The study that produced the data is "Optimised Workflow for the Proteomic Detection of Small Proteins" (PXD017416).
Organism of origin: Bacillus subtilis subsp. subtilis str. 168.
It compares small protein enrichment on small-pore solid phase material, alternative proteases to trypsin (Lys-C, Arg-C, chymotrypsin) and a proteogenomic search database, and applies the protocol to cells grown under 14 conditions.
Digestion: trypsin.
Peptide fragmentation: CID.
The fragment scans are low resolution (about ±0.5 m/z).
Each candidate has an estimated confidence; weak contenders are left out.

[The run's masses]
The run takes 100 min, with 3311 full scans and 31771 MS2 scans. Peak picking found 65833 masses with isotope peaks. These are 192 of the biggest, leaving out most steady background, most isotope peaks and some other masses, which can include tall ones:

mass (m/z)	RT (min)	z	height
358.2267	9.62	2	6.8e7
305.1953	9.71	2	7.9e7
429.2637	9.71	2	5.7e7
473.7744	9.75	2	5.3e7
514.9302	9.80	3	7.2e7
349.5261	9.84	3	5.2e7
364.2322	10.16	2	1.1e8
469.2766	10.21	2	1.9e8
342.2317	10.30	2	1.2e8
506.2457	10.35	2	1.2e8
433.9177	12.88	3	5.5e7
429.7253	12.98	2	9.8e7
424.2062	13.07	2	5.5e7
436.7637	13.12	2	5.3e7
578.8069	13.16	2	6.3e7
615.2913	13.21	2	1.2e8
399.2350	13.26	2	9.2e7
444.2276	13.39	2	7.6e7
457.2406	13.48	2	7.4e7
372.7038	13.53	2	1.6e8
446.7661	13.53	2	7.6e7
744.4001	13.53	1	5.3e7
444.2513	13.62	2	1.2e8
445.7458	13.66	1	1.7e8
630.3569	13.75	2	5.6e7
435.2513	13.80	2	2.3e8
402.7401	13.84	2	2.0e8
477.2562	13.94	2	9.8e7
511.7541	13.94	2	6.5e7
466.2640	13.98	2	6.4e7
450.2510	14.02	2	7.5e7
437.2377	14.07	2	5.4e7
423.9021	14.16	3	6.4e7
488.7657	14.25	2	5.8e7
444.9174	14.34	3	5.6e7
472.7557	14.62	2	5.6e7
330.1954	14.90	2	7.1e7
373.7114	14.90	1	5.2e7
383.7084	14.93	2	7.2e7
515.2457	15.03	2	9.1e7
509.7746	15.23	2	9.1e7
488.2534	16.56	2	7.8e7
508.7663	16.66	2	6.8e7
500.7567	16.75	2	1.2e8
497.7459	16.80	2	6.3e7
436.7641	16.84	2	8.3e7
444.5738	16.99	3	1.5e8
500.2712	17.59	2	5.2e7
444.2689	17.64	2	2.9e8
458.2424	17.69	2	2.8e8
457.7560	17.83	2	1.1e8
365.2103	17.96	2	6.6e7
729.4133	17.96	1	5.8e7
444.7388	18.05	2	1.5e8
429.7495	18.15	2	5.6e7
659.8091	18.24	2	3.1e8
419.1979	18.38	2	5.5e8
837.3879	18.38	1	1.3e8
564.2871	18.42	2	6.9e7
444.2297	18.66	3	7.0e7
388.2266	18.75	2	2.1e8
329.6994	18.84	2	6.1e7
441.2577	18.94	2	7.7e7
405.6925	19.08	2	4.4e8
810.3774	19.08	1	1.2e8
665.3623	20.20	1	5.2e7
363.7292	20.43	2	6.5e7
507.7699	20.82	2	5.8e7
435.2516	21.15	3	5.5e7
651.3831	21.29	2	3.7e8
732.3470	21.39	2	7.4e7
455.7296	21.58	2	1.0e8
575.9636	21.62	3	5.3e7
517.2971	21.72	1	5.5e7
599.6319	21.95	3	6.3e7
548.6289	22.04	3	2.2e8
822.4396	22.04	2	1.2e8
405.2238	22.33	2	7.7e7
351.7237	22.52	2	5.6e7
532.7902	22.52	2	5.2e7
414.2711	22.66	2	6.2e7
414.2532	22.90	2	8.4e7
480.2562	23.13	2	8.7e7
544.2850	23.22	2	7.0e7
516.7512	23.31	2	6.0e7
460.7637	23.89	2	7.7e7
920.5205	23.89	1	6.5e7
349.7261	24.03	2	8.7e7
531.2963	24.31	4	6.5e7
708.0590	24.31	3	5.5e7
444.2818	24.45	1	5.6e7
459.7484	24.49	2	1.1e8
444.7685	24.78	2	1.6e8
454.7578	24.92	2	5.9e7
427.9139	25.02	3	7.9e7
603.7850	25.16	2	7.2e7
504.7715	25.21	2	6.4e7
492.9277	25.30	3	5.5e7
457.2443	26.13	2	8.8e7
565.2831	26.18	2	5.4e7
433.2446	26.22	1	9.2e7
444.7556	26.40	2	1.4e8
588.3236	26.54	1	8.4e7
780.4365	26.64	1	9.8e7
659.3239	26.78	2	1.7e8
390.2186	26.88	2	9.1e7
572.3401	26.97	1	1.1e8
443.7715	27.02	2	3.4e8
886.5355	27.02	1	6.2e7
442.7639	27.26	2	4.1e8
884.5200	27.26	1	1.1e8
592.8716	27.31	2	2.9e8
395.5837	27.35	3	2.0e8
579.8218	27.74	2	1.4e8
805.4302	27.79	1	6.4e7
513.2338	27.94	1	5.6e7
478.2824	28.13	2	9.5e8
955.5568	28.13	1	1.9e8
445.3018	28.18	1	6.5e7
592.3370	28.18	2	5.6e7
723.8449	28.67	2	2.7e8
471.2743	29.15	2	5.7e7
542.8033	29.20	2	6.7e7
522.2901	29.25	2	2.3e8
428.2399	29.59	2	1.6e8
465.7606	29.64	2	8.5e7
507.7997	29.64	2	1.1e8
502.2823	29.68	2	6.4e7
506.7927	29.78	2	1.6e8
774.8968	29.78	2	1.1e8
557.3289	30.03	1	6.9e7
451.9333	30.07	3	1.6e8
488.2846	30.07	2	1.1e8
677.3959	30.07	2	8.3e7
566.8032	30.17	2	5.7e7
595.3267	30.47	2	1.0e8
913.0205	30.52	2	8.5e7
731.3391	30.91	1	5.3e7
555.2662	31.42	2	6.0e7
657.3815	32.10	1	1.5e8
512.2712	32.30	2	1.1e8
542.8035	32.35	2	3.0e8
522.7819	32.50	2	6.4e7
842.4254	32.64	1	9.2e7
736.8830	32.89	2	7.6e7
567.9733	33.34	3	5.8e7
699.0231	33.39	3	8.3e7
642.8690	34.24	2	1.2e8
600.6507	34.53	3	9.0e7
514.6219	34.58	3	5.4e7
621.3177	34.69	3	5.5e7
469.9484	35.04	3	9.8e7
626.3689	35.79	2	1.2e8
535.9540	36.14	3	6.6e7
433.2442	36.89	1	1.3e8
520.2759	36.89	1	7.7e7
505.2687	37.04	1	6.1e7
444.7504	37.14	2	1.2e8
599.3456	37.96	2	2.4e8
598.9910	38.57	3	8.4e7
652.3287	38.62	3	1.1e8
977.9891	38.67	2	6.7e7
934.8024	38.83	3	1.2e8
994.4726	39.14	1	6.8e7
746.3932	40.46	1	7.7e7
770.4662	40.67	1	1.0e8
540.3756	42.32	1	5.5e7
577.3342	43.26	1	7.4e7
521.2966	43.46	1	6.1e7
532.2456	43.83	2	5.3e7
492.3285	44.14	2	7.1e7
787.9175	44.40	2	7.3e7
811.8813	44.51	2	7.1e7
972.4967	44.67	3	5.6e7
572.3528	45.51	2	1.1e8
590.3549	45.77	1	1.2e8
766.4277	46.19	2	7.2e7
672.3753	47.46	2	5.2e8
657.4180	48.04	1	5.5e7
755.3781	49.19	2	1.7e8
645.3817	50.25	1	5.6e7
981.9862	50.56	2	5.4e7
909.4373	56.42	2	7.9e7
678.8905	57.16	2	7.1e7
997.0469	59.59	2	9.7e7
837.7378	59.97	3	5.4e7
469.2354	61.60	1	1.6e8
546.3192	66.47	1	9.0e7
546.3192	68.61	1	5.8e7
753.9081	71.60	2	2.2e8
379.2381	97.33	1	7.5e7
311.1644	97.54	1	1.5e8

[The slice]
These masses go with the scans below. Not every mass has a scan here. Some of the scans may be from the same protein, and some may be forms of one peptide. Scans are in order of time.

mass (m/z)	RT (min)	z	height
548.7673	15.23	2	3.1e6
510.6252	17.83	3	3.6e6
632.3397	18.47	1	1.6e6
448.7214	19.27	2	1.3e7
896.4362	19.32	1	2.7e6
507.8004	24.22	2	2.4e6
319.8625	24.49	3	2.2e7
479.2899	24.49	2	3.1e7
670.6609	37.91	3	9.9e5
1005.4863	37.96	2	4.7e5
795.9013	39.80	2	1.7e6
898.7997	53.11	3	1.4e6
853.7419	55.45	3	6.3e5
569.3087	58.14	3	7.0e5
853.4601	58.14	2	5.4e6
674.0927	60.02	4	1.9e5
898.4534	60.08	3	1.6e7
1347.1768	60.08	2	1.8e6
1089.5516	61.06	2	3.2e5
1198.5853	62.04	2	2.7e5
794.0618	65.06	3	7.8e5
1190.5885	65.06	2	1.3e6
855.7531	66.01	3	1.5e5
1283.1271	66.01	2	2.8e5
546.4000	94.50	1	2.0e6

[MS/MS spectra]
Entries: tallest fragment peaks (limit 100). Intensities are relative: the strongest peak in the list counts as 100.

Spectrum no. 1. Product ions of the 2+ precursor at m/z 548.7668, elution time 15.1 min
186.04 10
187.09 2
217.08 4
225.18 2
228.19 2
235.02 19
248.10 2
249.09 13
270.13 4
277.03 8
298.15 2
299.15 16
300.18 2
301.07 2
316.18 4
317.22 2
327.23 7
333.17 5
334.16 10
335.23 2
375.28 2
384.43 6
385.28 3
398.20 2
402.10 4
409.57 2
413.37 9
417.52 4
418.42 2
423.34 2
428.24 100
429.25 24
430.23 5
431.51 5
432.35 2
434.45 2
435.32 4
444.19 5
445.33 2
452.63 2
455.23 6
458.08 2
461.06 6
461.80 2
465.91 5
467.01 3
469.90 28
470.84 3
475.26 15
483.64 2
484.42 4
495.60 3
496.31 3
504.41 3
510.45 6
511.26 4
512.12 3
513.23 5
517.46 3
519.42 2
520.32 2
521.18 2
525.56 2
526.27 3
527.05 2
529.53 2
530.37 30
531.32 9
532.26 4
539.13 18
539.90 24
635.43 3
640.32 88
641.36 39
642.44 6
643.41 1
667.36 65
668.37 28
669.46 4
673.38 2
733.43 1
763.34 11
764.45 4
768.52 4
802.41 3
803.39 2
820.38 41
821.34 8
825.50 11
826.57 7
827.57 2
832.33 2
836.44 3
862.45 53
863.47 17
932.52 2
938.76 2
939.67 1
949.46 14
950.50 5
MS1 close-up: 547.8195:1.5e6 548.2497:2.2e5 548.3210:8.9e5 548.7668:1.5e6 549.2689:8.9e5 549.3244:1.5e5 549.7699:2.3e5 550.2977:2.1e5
Possible peptides:
#1 YISRDQVSE (confidence 99%)
Source protein: Elongation factor Ts (tsf, P80700)
Fragment assignments: y2-18 (217.08), y2 (235.02), a2 (249.09), y3-18 (316.18), y3 (334.16), y4-18 (444.19), y4-18 M+1 (445.33), b8^2+ (475.26), b4 (520.32), p-18^2+ (539.90), b5 (635.43), b6 (763.34), b6 M+1 (764.45), y7-18 (802.41), y7 (820.38), y7 M+1 (821.34), b7 (862.45), b7 M+1 (863.47), b8 (949.46), b8 M+1 (950.50)

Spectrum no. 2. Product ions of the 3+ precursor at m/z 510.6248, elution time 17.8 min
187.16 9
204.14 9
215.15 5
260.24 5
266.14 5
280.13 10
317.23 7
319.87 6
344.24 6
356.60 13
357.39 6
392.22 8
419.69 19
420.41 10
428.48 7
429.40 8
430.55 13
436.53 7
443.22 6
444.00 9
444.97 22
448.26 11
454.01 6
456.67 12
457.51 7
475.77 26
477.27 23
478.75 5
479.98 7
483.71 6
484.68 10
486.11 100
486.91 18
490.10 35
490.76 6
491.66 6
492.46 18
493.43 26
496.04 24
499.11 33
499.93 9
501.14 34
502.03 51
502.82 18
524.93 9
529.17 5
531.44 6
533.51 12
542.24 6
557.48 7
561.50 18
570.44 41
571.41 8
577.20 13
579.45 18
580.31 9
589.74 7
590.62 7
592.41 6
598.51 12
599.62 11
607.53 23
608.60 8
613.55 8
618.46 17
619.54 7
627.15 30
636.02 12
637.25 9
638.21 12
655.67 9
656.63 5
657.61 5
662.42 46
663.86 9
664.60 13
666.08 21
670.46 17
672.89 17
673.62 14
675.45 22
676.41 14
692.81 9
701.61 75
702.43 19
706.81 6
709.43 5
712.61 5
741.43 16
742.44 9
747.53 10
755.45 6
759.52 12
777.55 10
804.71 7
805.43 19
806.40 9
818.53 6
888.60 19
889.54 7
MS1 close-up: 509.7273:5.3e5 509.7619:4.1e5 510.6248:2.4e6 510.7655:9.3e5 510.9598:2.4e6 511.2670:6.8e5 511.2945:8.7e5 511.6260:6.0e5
Possible peptides:
#1 KADRIAAEGSTLIK(cam) (confidence 40%)
#2 KAD(cam)RIAAEGSTLIK (confidence 20%)
#3 K(cam)ADRIAAEGSTLIK (confidence 5%)
Source protein: Elongation factor Ts (tsf, P80700), if the peptide is right
Fragment assignments, assuming the first: y1 (204.14), y2 (317.23), b8^2+ (428.48), b9^2+ (456.67), y4 (531.44), b12^2+ (607.53), y5 (618.46), y5 M+1 (619.54), b13^2+ (663.86), y12^2+ (666.08), y6 (675.45), y13^2+ (701.61)

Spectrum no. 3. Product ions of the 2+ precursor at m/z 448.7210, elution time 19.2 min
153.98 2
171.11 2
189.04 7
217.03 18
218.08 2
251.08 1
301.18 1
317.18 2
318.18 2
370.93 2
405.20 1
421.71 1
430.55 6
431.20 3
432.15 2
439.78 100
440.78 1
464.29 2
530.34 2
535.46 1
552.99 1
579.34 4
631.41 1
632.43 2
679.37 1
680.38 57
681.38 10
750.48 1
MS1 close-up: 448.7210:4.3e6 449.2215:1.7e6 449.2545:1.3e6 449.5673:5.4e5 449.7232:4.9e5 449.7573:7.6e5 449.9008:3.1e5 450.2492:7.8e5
Possible peptides:
#1 SETDFVAK (confidence 99%)
Source protein: Elongation factor Ts (tsf, P80700)
Fragment assignments: a2 (189.04), b2 (217.03), p-18^2+ (439.78), y5 (579.34), y6 (680.38), y6 M+1 (681.38)

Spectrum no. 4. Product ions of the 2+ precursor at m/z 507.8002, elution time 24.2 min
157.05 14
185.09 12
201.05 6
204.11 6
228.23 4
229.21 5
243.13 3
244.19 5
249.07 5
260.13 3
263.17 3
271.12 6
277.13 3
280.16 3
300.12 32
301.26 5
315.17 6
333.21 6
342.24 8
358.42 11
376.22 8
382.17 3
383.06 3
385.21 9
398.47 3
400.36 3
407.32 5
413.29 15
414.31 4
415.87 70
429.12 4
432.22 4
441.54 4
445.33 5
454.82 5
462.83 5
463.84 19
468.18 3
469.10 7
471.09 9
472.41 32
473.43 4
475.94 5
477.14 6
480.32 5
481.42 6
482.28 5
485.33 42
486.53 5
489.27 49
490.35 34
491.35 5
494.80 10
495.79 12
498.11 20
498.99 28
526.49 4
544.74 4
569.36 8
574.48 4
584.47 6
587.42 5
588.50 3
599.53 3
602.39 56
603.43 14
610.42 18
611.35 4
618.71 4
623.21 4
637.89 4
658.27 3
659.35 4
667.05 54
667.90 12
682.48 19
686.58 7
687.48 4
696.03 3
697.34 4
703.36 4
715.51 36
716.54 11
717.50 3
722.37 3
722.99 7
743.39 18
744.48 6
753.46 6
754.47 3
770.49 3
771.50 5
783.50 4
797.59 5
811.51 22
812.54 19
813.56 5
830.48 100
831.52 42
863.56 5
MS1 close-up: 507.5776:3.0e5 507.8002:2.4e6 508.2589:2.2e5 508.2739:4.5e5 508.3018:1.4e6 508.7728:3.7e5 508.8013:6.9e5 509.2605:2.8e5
Possible peptides: no peptide assigned

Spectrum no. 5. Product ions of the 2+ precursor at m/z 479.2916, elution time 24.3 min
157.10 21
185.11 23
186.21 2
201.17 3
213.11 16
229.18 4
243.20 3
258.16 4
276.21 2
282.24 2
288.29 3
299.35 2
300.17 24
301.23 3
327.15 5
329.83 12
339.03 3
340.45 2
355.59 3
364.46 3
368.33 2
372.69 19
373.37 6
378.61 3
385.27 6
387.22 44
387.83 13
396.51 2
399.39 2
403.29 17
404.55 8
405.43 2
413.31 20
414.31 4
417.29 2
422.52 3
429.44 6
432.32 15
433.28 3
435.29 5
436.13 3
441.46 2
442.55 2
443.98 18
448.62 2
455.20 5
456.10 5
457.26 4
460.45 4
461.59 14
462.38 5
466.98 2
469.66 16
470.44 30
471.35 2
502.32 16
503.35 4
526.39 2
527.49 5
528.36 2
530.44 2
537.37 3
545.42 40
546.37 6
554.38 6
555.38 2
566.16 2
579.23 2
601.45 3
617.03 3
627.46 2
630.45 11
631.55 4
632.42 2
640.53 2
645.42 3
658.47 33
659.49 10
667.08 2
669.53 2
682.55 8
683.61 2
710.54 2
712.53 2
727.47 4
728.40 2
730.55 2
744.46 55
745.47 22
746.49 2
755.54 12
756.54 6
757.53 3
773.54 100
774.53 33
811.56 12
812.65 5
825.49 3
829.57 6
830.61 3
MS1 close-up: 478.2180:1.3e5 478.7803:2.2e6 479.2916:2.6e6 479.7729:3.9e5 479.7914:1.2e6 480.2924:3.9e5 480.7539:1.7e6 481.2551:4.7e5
Possible peptides:
#1 AIDLLREK (confidence 99%)
Source protein: Elongation factor Ts (tsf, P80700)
Fragment assignments: a2 (157.10), b2 (185.11), y2-18 (258.16), y2 (276.21), b3 (300.17), y5^2+ (329.83), y6^2+ (387.22), b4 (413.31), y3 (432.32), y3 M+1 (433.28), y7^2+ (443.98), p-18^2+ (470.44), b5 (526.39), y4 (545.42), y4 M+1 (546.37), y5 (658.47), y5 M+1 (659.49), b6 (682.55), b6 M+1 (683.61), y6-18 (755.54), y6 (773.54), y6 M+1 (774.53), b7 (811.56), b7 M+1 (812.65)

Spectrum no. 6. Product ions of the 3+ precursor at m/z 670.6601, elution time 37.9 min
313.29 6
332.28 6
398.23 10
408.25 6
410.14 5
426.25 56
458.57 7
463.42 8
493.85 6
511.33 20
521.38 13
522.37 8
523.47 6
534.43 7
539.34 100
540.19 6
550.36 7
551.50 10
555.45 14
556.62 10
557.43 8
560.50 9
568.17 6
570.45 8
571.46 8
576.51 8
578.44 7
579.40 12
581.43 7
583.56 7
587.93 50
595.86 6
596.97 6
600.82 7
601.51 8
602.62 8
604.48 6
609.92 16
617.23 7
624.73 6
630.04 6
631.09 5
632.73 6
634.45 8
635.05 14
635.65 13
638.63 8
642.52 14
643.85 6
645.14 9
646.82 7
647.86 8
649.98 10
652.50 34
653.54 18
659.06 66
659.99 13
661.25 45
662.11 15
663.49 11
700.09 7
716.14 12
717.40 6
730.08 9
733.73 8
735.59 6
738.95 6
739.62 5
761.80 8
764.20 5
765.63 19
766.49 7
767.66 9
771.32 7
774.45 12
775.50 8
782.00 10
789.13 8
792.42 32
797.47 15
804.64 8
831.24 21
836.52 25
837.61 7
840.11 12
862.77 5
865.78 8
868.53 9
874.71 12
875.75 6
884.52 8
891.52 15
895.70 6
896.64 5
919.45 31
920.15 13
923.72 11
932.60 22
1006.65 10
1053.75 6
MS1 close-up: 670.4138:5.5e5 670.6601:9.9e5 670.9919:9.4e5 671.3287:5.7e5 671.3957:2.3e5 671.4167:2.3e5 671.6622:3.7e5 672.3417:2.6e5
Possible peptides:
#1 ADHLLANTPADVEEAMGQK (confidence 99%)
Source protein: Elongation factor Ts (tsf, P80700)
Fragment assignments: y4 (463.42), y5 (534.43), y10^2+ (539.34), b5 (550.36), b11-18^2+ (551.50), b11^2+ (560.50), y11^2+ (587.93), b12^2+ (609.92), y12^2+ (638.63), y6 (663.49), b7-18 (717.40), b14-18^2+ (730.08), b7 (735.59), b14^2+ (738.95), b15-18^2+ (765.63), b15^2+ or y7-18 (774.45), y7 (792.42), b8 (836.52), b8 M+1 (837.61), b16^2+ (840.11), b17^2+ (868.53), y8 (891.52), b18^2+ (932.60), y9 (1006.65)

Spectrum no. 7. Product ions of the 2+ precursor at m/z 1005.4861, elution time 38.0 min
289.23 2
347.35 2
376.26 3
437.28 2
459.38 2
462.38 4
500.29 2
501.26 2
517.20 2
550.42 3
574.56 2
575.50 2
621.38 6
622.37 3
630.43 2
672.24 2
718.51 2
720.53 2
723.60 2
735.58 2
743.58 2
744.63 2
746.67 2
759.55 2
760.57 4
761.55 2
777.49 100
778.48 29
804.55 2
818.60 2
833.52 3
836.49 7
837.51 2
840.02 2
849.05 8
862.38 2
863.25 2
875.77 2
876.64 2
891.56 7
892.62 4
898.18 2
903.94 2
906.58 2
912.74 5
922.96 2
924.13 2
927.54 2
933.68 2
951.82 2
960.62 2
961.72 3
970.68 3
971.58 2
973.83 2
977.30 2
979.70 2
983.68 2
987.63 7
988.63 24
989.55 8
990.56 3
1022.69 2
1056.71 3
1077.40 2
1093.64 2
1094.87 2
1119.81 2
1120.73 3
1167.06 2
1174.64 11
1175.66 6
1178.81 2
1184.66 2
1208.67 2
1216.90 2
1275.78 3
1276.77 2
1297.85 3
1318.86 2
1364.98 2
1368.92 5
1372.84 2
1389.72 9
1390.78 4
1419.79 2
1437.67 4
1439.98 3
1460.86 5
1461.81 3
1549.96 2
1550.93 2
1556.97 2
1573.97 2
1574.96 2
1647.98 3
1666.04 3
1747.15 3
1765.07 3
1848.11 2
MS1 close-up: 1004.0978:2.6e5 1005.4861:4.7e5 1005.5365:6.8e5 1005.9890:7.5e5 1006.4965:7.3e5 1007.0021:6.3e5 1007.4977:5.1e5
The same neutral mass as scan 6, at another charge and at about the same time. The peaks in common include that scan's b5, b8 and y8.
Possible peptides:
#1 ADHLLANTPADVEEAMGQK (confidence 99%)
Source protein: Elongation factor Ts (tsf, P80700)
Fragment assignments: b4 (437.28), b5 (550.42), b6 (621.38), b6 M+1 (622.37), b8 (836.49), b8 M+1 (837.51), y8 (891.56), y8 M+1 (892.62), b10-17 (987.63), y9-18 (988.63), y11 (1174.64), y11 M+1 (1175.66), y12 (1275.78), y12 M+1 (1276.77), y13 (1389.72), y13 M+1 (1390.78), y14 (1460.86), y14 M+1 (1461.81), y15 (1573.97), y15 M+1 (1574.96)

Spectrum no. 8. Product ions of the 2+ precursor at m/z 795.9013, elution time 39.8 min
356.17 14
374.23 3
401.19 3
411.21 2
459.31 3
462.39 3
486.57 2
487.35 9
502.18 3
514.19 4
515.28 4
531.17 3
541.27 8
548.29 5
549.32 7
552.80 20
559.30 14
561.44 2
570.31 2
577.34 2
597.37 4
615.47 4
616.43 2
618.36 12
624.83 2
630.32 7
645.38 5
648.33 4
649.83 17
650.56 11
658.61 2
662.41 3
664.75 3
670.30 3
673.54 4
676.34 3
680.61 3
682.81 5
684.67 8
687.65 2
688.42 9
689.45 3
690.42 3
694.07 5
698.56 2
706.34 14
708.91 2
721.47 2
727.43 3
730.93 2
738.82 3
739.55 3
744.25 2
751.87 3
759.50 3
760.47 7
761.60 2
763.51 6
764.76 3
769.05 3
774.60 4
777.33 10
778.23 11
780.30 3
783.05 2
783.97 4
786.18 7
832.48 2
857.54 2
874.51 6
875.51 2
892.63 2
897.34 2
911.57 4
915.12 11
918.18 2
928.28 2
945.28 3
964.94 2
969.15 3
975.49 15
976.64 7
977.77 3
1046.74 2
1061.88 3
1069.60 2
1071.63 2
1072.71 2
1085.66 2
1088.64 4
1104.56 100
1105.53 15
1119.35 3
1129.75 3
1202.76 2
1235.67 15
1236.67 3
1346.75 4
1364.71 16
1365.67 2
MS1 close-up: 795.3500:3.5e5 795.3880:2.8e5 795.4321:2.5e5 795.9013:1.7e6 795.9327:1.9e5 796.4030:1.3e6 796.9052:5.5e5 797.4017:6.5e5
Possible peptides:
#1 IIEMPDESDVTTIK (confidence 99%)
Source protein: SPbeta prophage-derived uncharacterized HTH-type transcriptional regulator YopO (yopO, O34791)
Fragment assignments: b3 (356.17), a4 (459.31), y4 (462.39), b4 (487.35), y10^2+ (552.80), y5 (561.44), y11^2+ (618.36), y6 (676.34), y7 (763.51), y8-18 (874.51), y8 (892.63), y10 (1104.56), y10 M+1 (1105.53), y11 (1235.67), y11 M+1 (1236.67), y12-18 (1346.75), y12 (1364.71), y12 M+1 (1365.67)

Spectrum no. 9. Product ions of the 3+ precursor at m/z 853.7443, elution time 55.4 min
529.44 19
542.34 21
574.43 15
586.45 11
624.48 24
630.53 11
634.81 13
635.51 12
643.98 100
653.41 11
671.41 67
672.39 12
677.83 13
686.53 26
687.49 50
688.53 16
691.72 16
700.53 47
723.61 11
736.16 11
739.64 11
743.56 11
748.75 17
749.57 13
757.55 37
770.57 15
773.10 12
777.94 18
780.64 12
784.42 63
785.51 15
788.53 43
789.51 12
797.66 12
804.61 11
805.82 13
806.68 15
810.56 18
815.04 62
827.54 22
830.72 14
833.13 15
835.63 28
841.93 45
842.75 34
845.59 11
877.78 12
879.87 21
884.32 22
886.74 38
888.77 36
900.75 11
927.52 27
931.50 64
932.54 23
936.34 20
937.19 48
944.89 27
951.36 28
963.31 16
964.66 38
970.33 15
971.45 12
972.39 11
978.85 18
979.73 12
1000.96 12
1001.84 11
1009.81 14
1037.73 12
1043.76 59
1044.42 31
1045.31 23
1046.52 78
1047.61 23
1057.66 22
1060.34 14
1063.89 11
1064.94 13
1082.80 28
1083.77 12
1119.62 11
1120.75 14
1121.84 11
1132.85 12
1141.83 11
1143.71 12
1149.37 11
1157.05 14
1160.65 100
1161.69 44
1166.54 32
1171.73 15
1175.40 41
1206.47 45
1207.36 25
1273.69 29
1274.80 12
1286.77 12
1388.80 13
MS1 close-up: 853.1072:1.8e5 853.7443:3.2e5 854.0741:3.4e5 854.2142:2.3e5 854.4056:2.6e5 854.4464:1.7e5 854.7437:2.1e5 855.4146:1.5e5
Possible peptides:
#1 PLPHEITGPDNDLNDFIETYMK (confidence 99%)
Source protein: Uncharacterized protein YukJ (yukJ, C0SPB1)
Fragment assignments: b10^2+ (529.44), y4 (542.34), b5 (574.43), b11^2+ (586.45), b12^2+ (643.98), y5-18 (653.41), y5 (671.41), y5 M+1 (672.39), b6 (687.49), b6 M+1 (688.53), b13^2+ (700.53), b14^2+ (757.55), y6 (784.42), y6 M+1 (785.51), b7 (788.53), b7 M+1 (789.51), b15^2+ (815.04), b8-18 (827.54), b8 (845.59), y15^2+ (886.74), b16^2+ (888.77), y7 (931.50), y7 M+1 (932.54), y16^2+ (937.19), b18^2+ (1009.81), y8 (1046.52), y8 M+1 (1047.61), b10 (1057.66), b19^2+ (1060.34), b20^2+ (1141.83), y9 (1160.65), y9 M+1 (1161.69), b11 (1171.73), y20^2+ (1175.40), y10 (1273.69), y10 M+1 (1274.80), b12 (1286.77), y11 (1388.80)

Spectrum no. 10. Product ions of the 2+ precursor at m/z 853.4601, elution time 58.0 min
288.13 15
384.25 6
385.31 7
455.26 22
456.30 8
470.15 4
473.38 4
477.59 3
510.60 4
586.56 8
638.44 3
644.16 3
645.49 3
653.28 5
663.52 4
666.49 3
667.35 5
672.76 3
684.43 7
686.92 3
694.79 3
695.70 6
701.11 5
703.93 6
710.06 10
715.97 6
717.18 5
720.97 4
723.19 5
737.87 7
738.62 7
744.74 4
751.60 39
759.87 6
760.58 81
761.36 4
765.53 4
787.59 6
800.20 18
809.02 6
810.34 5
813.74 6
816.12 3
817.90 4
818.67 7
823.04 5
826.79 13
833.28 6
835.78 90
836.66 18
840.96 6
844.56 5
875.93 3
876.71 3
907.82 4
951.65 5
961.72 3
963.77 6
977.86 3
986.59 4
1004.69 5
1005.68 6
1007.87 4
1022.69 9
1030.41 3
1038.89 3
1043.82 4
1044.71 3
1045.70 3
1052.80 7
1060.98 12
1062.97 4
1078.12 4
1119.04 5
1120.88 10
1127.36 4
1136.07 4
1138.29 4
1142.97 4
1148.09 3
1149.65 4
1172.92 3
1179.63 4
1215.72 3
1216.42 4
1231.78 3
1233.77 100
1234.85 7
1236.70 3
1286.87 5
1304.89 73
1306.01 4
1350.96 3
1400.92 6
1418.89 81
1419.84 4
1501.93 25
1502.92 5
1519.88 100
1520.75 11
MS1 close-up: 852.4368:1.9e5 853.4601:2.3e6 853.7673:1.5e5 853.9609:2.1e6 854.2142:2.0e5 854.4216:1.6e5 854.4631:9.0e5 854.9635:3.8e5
Possible peptides:
#1 ELLNTLADHLLANTPA (confidence 99%)
Source protein: Elongation factor Ts (tsf, P80700)
Fragment assignments: y3 (288.13), y4-17 (385.31), y5-18 (455.26), y5 (473.38), y6 (586.56), b6-18 (666.49), b6 (684.43), b13^2+ (710.06), b14-18^2+ (751.60), b14^2+ (760.58), b15-18^2+ (800.20), y8-18 (818.67), y9 (951.65), y10-18 (1004.69), y10-17 (1005.68), y10 (1022.69), b10 (1120.88), b11-18 (1215.72), b11 (1233.77), b11 M+1 (1234.85), y12 (1236.70), b12-18 (1286.87), b12 (1304.89), b12 M+1 (1306.01), y13 (1350.96), b13-18 (1400.92), b13 (1418.89), b13 M+1 (1419.84), b14-18 (1501.93), b14 (1519.88), b14 M+1 (1520.75)

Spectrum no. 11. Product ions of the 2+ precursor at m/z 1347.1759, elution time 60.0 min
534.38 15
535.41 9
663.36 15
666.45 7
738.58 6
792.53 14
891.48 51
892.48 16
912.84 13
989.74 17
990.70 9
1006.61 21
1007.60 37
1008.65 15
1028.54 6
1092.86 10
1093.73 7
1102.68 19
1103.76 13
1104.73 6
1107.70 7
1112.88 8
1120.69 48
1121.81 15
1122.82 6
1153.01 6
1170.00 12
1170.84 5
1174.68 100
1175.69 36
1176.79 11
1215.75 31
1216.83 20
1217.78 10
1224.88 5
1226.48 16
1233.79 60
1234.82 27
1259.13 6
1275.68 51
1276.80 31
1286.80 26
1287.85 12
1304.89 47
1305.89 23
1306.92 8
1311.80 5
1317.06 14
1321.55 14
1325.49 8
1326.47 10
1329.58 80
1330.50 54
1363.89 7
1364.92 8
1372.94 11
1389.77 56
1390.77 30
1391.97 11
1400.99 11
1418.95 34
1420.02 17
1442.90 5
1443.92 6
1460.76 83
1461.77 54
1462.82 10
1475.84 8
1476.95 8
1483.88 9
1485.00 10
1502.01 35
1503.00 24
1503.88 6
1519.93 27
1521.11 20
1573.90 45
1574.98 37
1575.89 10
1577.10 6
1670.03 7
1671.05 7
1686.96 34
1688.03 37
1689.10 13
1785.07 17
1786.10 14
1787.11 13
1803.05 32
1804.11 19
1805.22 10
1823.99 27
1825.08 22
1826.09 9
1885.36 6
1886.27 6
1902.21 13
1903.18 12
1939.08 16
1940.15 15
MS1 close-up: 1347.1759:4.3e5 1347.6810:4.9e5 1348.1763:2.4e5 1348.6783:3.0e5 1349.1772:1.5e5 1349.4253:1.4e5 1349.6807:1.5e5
Compared with scan 6, this peptide measures about 683.38 Da heavier. Recurring here: scan 6's y5, y6, y7, y8 and y9. Shifted by that mass: that scan's b5 to 1233.79 (b11 here), b7 to 1418.95 (b13 here), b8 to 1519.93 (b14 here).
Possible peptides:
#1 ELLNTLADHLLANTPADVEEAMGQK (confidence 99%)
Source protein: Elongation factor Ts (tsf, P80700)
Fragment assignments: y5 (534.38), y6 (663.36), b6-18 (666.45), b7-17 (738.58), y7 (792.53), y8 (891.48), y8 M+1 (892.48), y17^2+ (912.84), y9 (1006.61), b9 (1007.60), b9 M+1 (1008.65), b10-18 (1102.68), y21^2+ (1112.88), b10 (1120.69), b10 M+1 (1121.81), y11 (1174.68), y11 M+1 (1175.69), b11-18 (1215.75), y23^2+ (1226.48), b11 (1233.79), b11 M+1 (1234.82), y12 (1275.68), y12 M+1 (1276.80), b12-18 (1286.80), b12 (1304.89), b12 M+1 (1305.89), y13 (1389.77), y13 M+1 (1390.77), b13 (1418.95), b13 M+1 (1420.02), y14-18 (1442.90), y14 (1460.76), y14 M+1 (1461.77), b14-18 (1502.01), b14-18 M+1 (1503.00), b14 (1519.93), b14 M+1 (1521.11), y15 (1573.90), y15 M+1 (1574.98), b16-18 (1670.03), y16 (1686.96), b17-18 (1785.07), b17-18 M+1 (1786.10), b17 (1803.05), b17 M+1 (1804.11), y17 (1823.99), y17 M+1 (1825.08), b18 (1902.21), b18 M+1 (1903.18), y18 (1939.08), y18 M+1 (1940.15)

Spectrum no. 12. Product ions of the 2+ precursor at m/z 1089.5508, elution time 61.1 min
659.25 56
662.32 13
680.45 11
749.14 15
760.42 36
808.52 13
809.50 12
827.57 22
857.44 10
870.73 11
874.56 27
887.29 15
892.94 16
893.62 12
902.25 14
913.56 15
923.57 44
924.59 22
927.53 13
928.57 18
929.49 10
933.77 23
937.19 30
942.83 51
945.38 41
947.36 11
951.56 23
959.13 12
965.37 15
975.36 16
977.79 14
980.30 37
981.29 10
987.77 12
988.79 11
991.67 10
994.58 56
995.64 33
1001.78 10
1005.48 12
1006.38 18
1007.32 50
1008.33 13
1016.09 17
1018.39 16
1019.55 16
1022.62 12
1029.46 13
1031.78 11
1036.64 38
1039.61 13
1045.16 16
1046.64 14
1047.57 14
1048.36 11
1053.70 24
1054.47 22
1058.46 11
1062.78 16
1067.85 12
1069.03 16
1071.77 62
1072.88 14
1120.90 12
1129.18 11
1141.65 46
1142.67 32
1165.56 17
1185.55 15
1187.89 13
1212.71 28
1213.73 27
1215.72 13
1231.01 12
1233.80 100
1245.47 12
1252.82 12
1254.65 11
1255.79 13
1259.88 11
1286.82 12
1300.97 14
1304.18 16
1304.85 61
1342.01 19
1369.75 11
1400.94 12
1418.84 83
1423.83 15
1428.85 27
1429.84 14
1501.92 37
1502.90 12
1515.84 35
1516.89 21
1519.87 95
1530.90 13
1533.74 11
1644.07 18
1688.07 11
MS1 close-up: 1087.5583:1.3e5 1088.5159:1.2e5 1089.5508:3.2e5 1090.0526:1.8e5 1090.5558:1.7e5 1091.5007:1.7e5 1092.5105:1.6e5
Against scan 10, this peptide measures about 472.18 Da heavier. Shared peaks include that scan's b11, b12, b13 and b14. Shifted by that mass: that scan's y3 to 760.42 (y7 here), y5 to 945.38 (y9 here), y6 to 1058.46 (y10 here), y9 to 1423.83 (y13 here).
Possible peptides:
#1 ELLNTLADHLLANTPADVEE (confidence 99%)
Source protein: Elongation factor Ts (tsf, P80700)
Fragment assignments: y6 (659.25), y7 (760.42), y8-17 (857.44), y8 (874.56), y9 (945.38), y10 (1058.46), b11-18 (1215.72), b11 (1233.80), b12-18 (1286.82), b12 (1304.85), b13 (1418.84), y13 (1423.83), b14-18 (1501.92), b14 (1519.87), b16 (1688.07)

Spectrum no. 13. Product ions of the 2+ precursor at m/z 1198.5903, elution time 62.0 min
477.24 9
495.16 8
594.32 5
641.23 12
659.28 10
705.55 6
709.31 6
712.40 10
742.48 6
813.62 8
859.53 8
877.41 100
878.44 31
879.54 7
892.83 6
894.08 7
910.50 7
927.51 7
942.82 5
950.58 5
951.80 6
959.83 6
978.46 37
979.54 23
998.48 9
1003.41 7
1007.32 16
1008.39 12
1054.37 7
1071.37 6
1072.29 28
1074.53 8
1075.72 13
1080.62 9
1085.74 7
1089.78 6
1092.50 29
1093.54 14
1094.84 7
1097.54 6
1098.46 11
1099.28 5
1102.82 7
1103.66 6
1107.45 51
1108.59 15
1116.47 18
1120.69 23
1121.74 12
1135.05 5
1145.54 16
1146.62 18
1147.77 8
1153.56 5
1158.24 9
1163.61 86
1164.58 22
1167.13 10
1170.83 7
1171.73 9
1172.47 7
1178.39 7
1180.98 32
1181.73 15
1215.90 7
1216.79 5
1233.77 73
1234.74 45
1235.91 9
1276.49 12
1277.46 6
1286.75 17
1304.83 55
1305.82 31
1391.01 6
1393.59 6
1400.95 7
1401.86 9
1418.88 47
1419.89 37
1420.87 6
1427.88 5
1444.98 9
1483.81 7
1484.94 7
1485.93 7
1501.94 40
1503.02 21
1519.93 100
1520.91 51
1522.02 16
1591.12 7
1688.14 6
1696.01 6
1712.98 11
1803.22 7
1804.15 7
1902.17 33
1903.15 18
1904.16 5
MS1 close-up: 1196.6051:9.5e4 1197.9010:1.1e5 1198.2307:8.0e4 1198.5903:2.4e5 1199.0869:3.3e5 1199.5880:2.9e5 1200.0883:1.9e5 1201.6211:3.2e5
Compared with scan 12, this peptide measures about 218.08 Da heavier. Shared peaks include that scan's b11, b12, b13, b14 and b16. Shifted by that mass: that scan's y6 to 877.41 (y8 here), y7 to 978.46 (y9 here), y8 to 1092.50 (y10 here), y9 to 1163.61 (y11 here).
Possible peptides:
#1 ELLNTLADHLLANTPADVEEAM(ox) (confidence 99%)
Source protein: Elongation factor Ts (tsf, P80700)
Fragment assignments: y4-18 (477.24), y4 (495.16), y5 (594.32), y6 (709.31), y8-18 (859.53), y8 (877.41), y8 M+1 (878.44), y9 (978.46), y9 M+1 (979.54), y10-18 (1074.53), b20^2+ (1080.62), y10 (1092.50), y10 M+1 (1093.54), b10-18 (1102.82), b10 (1120.69), b10 M+1 (1121.74), y11-18 (1145.54), y11-17 (1146.62), y11-17 M+1 (1147.77), y11 (1163.61), y11 M+1 (1164.58), b11-18 (1215.90), b11 (1233.77), b11 M+1 (1234.74), b12-18 (1286.75), b12 (1304.83), b12 M+1 (1305.82), b13-18 (1400.95), b13-17 (1401.86), b13 (1418.88), b13 M+1 (1419.89), b14-18 (1501.94), b14-18 M+1 (1503.02), b14 (1519.93), b14 M+1 (1520.91), b16 (1688.14), y16 (1712.98), b18 (1902.17), b18 M+1 (1903.15)

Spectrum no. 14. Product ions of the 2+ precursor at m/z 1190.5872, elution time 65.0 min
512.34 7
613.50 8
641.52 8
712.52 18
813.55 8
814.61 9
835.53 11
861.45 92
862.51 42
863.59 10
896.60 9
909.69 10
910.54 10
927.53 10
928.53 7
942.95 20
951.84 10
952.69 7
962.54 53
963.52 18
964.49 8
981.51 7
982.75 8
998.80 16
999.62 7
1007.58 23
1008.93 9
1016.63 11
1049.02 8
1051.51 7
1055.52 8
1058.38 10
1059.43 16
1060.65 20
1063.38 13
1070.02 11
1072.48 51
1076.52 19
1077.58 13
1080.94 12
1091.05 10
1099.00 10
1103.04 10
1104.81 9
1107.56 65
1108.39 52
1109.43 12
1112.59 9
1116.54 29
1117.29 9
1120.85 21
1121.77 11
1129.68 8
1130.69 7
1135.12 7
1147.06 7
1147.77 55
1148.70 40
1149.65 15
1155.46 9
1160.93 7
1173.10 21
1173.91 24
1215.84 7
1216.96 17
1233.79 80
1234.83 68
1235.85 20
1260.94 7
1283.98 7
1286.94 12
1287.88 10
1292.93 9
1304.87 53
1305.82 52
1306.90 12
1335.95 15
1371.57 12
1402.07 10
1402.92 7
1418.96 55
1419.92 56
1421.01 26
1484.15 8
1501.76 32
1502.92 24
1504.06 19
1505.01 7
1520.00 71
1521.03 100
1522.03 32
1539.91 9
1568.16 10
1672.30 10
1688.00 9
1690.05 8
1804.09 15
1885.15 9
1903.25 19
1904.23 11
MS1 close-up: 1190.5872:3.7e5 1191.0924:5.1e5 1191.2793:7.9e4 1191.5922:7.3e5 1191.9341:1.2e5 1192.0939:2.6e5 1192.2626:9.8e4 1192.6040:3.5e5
Against scan 13, the neutral mass is about 16.01 Da lighter. Shared peaks include that scan's b10, b11, b12, b13, b14 and b16. Moved by the same mass: scan 13's y8 to 861.45, y9 to 962.54, y10 to 1076.52, y11 to 1147.77.
Possible peptides:
#1 ELLNTLADHLLANTPADVEEAM (confidence 99%)
Source protein: Elongation factor Ts (tsf, P80700)
Fragment assignments: y15^2+ (813.55), y8 (861.45), y8 M+1 (862.51), b18^2+ (951.84), y9 (962.54), y9 M+1 (963.52), b9 (1007.58), y10 (1076.52), y10 M+1 (1077.58), b10 (1120.85), b10 M+1 (1121.77), y11-18 (1129.68), y11 (1147.77), y11 M+1 (1148.70), b11-18 (1215.84), b11 (1233.79), b11 M+1 (1234.83), y12 (1260.94), b12-18 (1286.94), b12-18 M+1 (1287.88), b12 (1304.87), b12 M+1 (1305.82), b13 (1418.96), b13 M+1 (1419.92), b14 (1520.00), b16 (1688.00), b18-17 (1885.15)

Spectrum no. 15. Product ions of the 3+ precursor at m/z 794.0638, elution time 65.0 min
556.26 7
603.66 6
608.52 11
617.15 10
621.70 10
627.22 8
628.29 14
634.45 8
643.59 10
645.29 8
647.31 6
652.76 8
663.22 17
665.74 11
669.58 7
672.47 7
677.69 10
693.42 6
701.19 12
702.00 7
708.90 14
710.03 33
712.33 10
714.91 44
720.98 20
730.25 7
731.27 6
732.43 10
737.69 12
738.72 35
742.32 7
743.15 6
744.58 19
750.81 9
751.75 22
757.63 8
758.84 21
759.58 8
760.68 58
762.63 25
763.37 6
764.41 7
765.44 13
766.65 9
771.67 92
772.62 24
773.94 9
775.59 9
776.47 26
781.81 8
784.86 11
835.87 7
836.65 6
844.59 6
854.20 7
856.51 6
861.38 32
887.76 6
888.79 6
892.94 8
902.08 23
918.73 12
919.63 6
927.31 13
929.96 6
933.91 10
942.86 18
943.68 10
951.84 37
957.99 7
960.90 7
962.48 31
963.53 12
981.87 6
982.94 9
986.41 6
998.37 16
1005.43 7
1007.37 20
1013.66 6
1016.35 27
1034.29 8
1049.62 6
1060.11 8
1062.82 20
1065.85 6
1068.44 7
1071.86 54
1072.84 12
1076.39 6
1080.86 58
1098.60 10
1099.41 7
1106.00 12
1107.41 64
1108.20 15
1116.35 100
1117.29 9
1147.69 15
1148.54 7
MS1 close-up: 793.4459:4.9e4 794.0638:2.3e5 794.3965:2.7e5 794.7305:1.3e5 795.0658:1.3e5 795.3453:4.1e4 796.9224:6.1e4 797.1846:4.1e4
Same neutral mass as scan 14, in a different charge state and at about the same time. Recurring here: that scan's b18^2+, y8, y9 and y10.
Possible peptides:
#1 ELLNTLADHLLANTPADVEEAM (confidence 99%)
Source protein: Elongation factor Ts (tsf, P80700)
Fragment assignments: y6 (693.42), b13^2+ (710.03), b14^2+ (760.68), y7 (764.41), y8 (861.38), b17^2+ (902.08), b18^2+ (951.84), y9 (962.48), y9 M+1 (963.53), b19^2+ (1016.35), y10 (1076.39), b20^2+ (1080.86), b21^2+ (1116.35)

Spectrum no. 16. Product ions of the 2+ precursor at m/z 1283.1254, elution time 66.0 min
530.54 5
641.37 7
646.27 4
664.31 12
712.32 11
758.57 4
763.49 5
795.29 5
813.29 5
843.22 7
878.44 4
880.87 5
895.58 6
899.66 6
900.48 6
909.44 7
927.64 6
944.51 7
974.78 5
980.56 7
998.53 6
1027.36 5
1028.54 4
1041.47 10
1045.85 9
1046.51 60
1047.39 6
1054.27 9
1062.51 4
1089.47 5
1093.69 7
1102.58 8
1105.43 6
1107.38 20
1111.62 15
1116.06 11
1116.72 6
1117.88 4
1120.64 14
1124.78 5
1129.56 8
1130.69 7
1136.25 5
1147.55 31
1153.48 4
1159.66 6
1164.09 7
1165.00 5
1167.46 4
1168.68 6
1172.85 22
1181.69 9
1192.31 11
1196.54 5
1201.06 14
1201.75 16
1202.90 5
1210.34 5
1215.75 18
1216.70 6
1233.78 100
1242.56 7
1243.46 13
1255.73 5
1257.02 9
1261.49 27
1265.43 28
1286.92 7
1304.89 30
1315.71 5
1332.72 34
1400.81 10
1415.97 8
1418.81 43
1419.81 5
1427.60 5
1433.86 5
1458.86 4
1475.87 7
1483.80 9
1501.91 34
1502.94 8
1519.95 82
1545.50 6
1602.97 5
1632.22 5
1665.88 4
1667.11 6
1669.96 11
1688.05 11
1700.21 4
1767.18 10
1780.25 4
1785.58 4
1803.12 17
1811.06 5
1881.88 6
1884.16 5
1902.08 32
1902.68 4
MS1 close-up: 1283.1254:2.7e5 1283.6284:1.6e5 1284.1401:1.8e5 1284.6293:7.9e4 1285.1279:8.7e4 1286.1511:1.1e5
Relative to scan 11, this peptide measures about 128.10 Da lighter. Shared peaks include scan 11's b10, b11, b12, b13, b14, b17 and b18. Shifted by that mass: scan 11's y7 to 664.31 (y6 here), y8 to 763.49 (y7 here), y9 to 878.44 (y8 here), y11 to 1046.51 (y10 here), y12 to 1147.55 (y11 here).
Possible peptides:
#1 ELLNTLADHLLANTPADVEEAMGQ (confidence 99%)
Source protein: Elongation factor Ts (tsf, P80700)
Fragment assignments: y6-18 (646.27), y6 (664.31), y7 (763.49), y8 (878.44), y10 (1046.51), y10 M+1 (1047.39), b10-18 (1102.58), b21^2+ (1116.06), b10 (1120.64), y11-18 (1129.56), y11-18 M+1 (1130.69), y11 (1147.55), b22^2+ (1181.69), b11-18 (1215.75), b11 (1233.78), y12 (1261.49), b12 (1304.89), y13-17 (1315.71), y13 (1332.72), b13-18 (1400.81), b13 (1418.81), b13 M+1 (1419.81), b14-18 (1501.91), b14-18 M+1 (1502.94), b14 (1519.95), b16-18 (1669.96), b16 (1688.05), b17 (1803.12), y18 (1881.88), b18-18 (1884.16), b18 (1902.08)

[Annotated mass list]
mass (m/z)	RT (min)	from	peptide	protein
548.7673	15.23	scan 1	YISRDQVSE	tsf
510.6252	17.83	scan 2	KADRIAAEGSTLIK(cam) (only a guess)	tsf, if the peptide is right
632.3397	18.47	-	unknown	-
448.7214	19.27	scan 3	SETDFVAK	tsf
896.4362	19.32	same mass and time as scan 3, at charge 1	SETDFVAK	tsf
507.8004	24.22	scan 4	unknown	-
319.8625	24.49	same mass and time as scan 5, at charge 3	AIDLLREK	tsf
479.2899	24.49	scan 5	AIDLLREK	tsf
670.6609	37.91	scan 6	ADHLLANTPADVEEAMGQK	tsf
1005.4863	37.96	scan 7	ADHLLANTPADVEEAMGQK	tsf
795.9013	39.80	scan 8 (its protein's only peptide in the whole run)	IIEMPDESDVTTIK	yopO (rests on one peptide)
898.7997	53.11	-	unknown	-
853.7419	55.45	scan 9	PLPHEITGPDNDLNDFIETYMK	yukJ
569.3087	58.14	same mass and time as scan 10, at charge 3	ELLNTLADHLLANTPA	tsf
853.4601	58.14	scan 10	ELLNTLADHLLANTPA	tsf
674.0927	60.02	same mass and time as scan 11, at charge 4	ELLNTLADHLLANTPADVEEAMGQK	tsf
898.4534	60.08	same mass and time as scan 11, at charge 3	ELLNTLADHLLANTPADVEEAMGQK	tsf
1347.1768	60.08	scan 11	ELLNTLADHLLANTPADVEEAMGQK	tsf
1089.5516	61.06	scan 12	ELLNTLADHLLANTPADVEE	tsf
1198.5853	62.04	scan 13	ELLNTLADHLLANTPADVEEAM(ox)	tsf
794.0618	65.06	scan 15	ELLNTLADHLLANTPADVEEAM	tsf
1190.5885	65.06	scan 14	ELLNTLADHLLANTPADVEEAM	tsf
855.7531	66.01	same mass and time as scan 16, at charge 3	ELLNTLADHLLANTPADVEEAMGQ	tsf
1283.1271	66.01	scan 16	ELLNTLADHLLANTPADVEEAMGQ	tsf
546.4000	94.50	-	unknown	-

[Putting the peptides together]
- Scans 1, 3, 5, 6, 7, 10, 11, 12, 13, 14, 15 and 16: 9 peptides of Elongation factor Ts (tsf, P80700). These scans cover residues 36-43, 77-84, 90-114 and 191-199 of its 293 residues. Scan 2 may belong here too.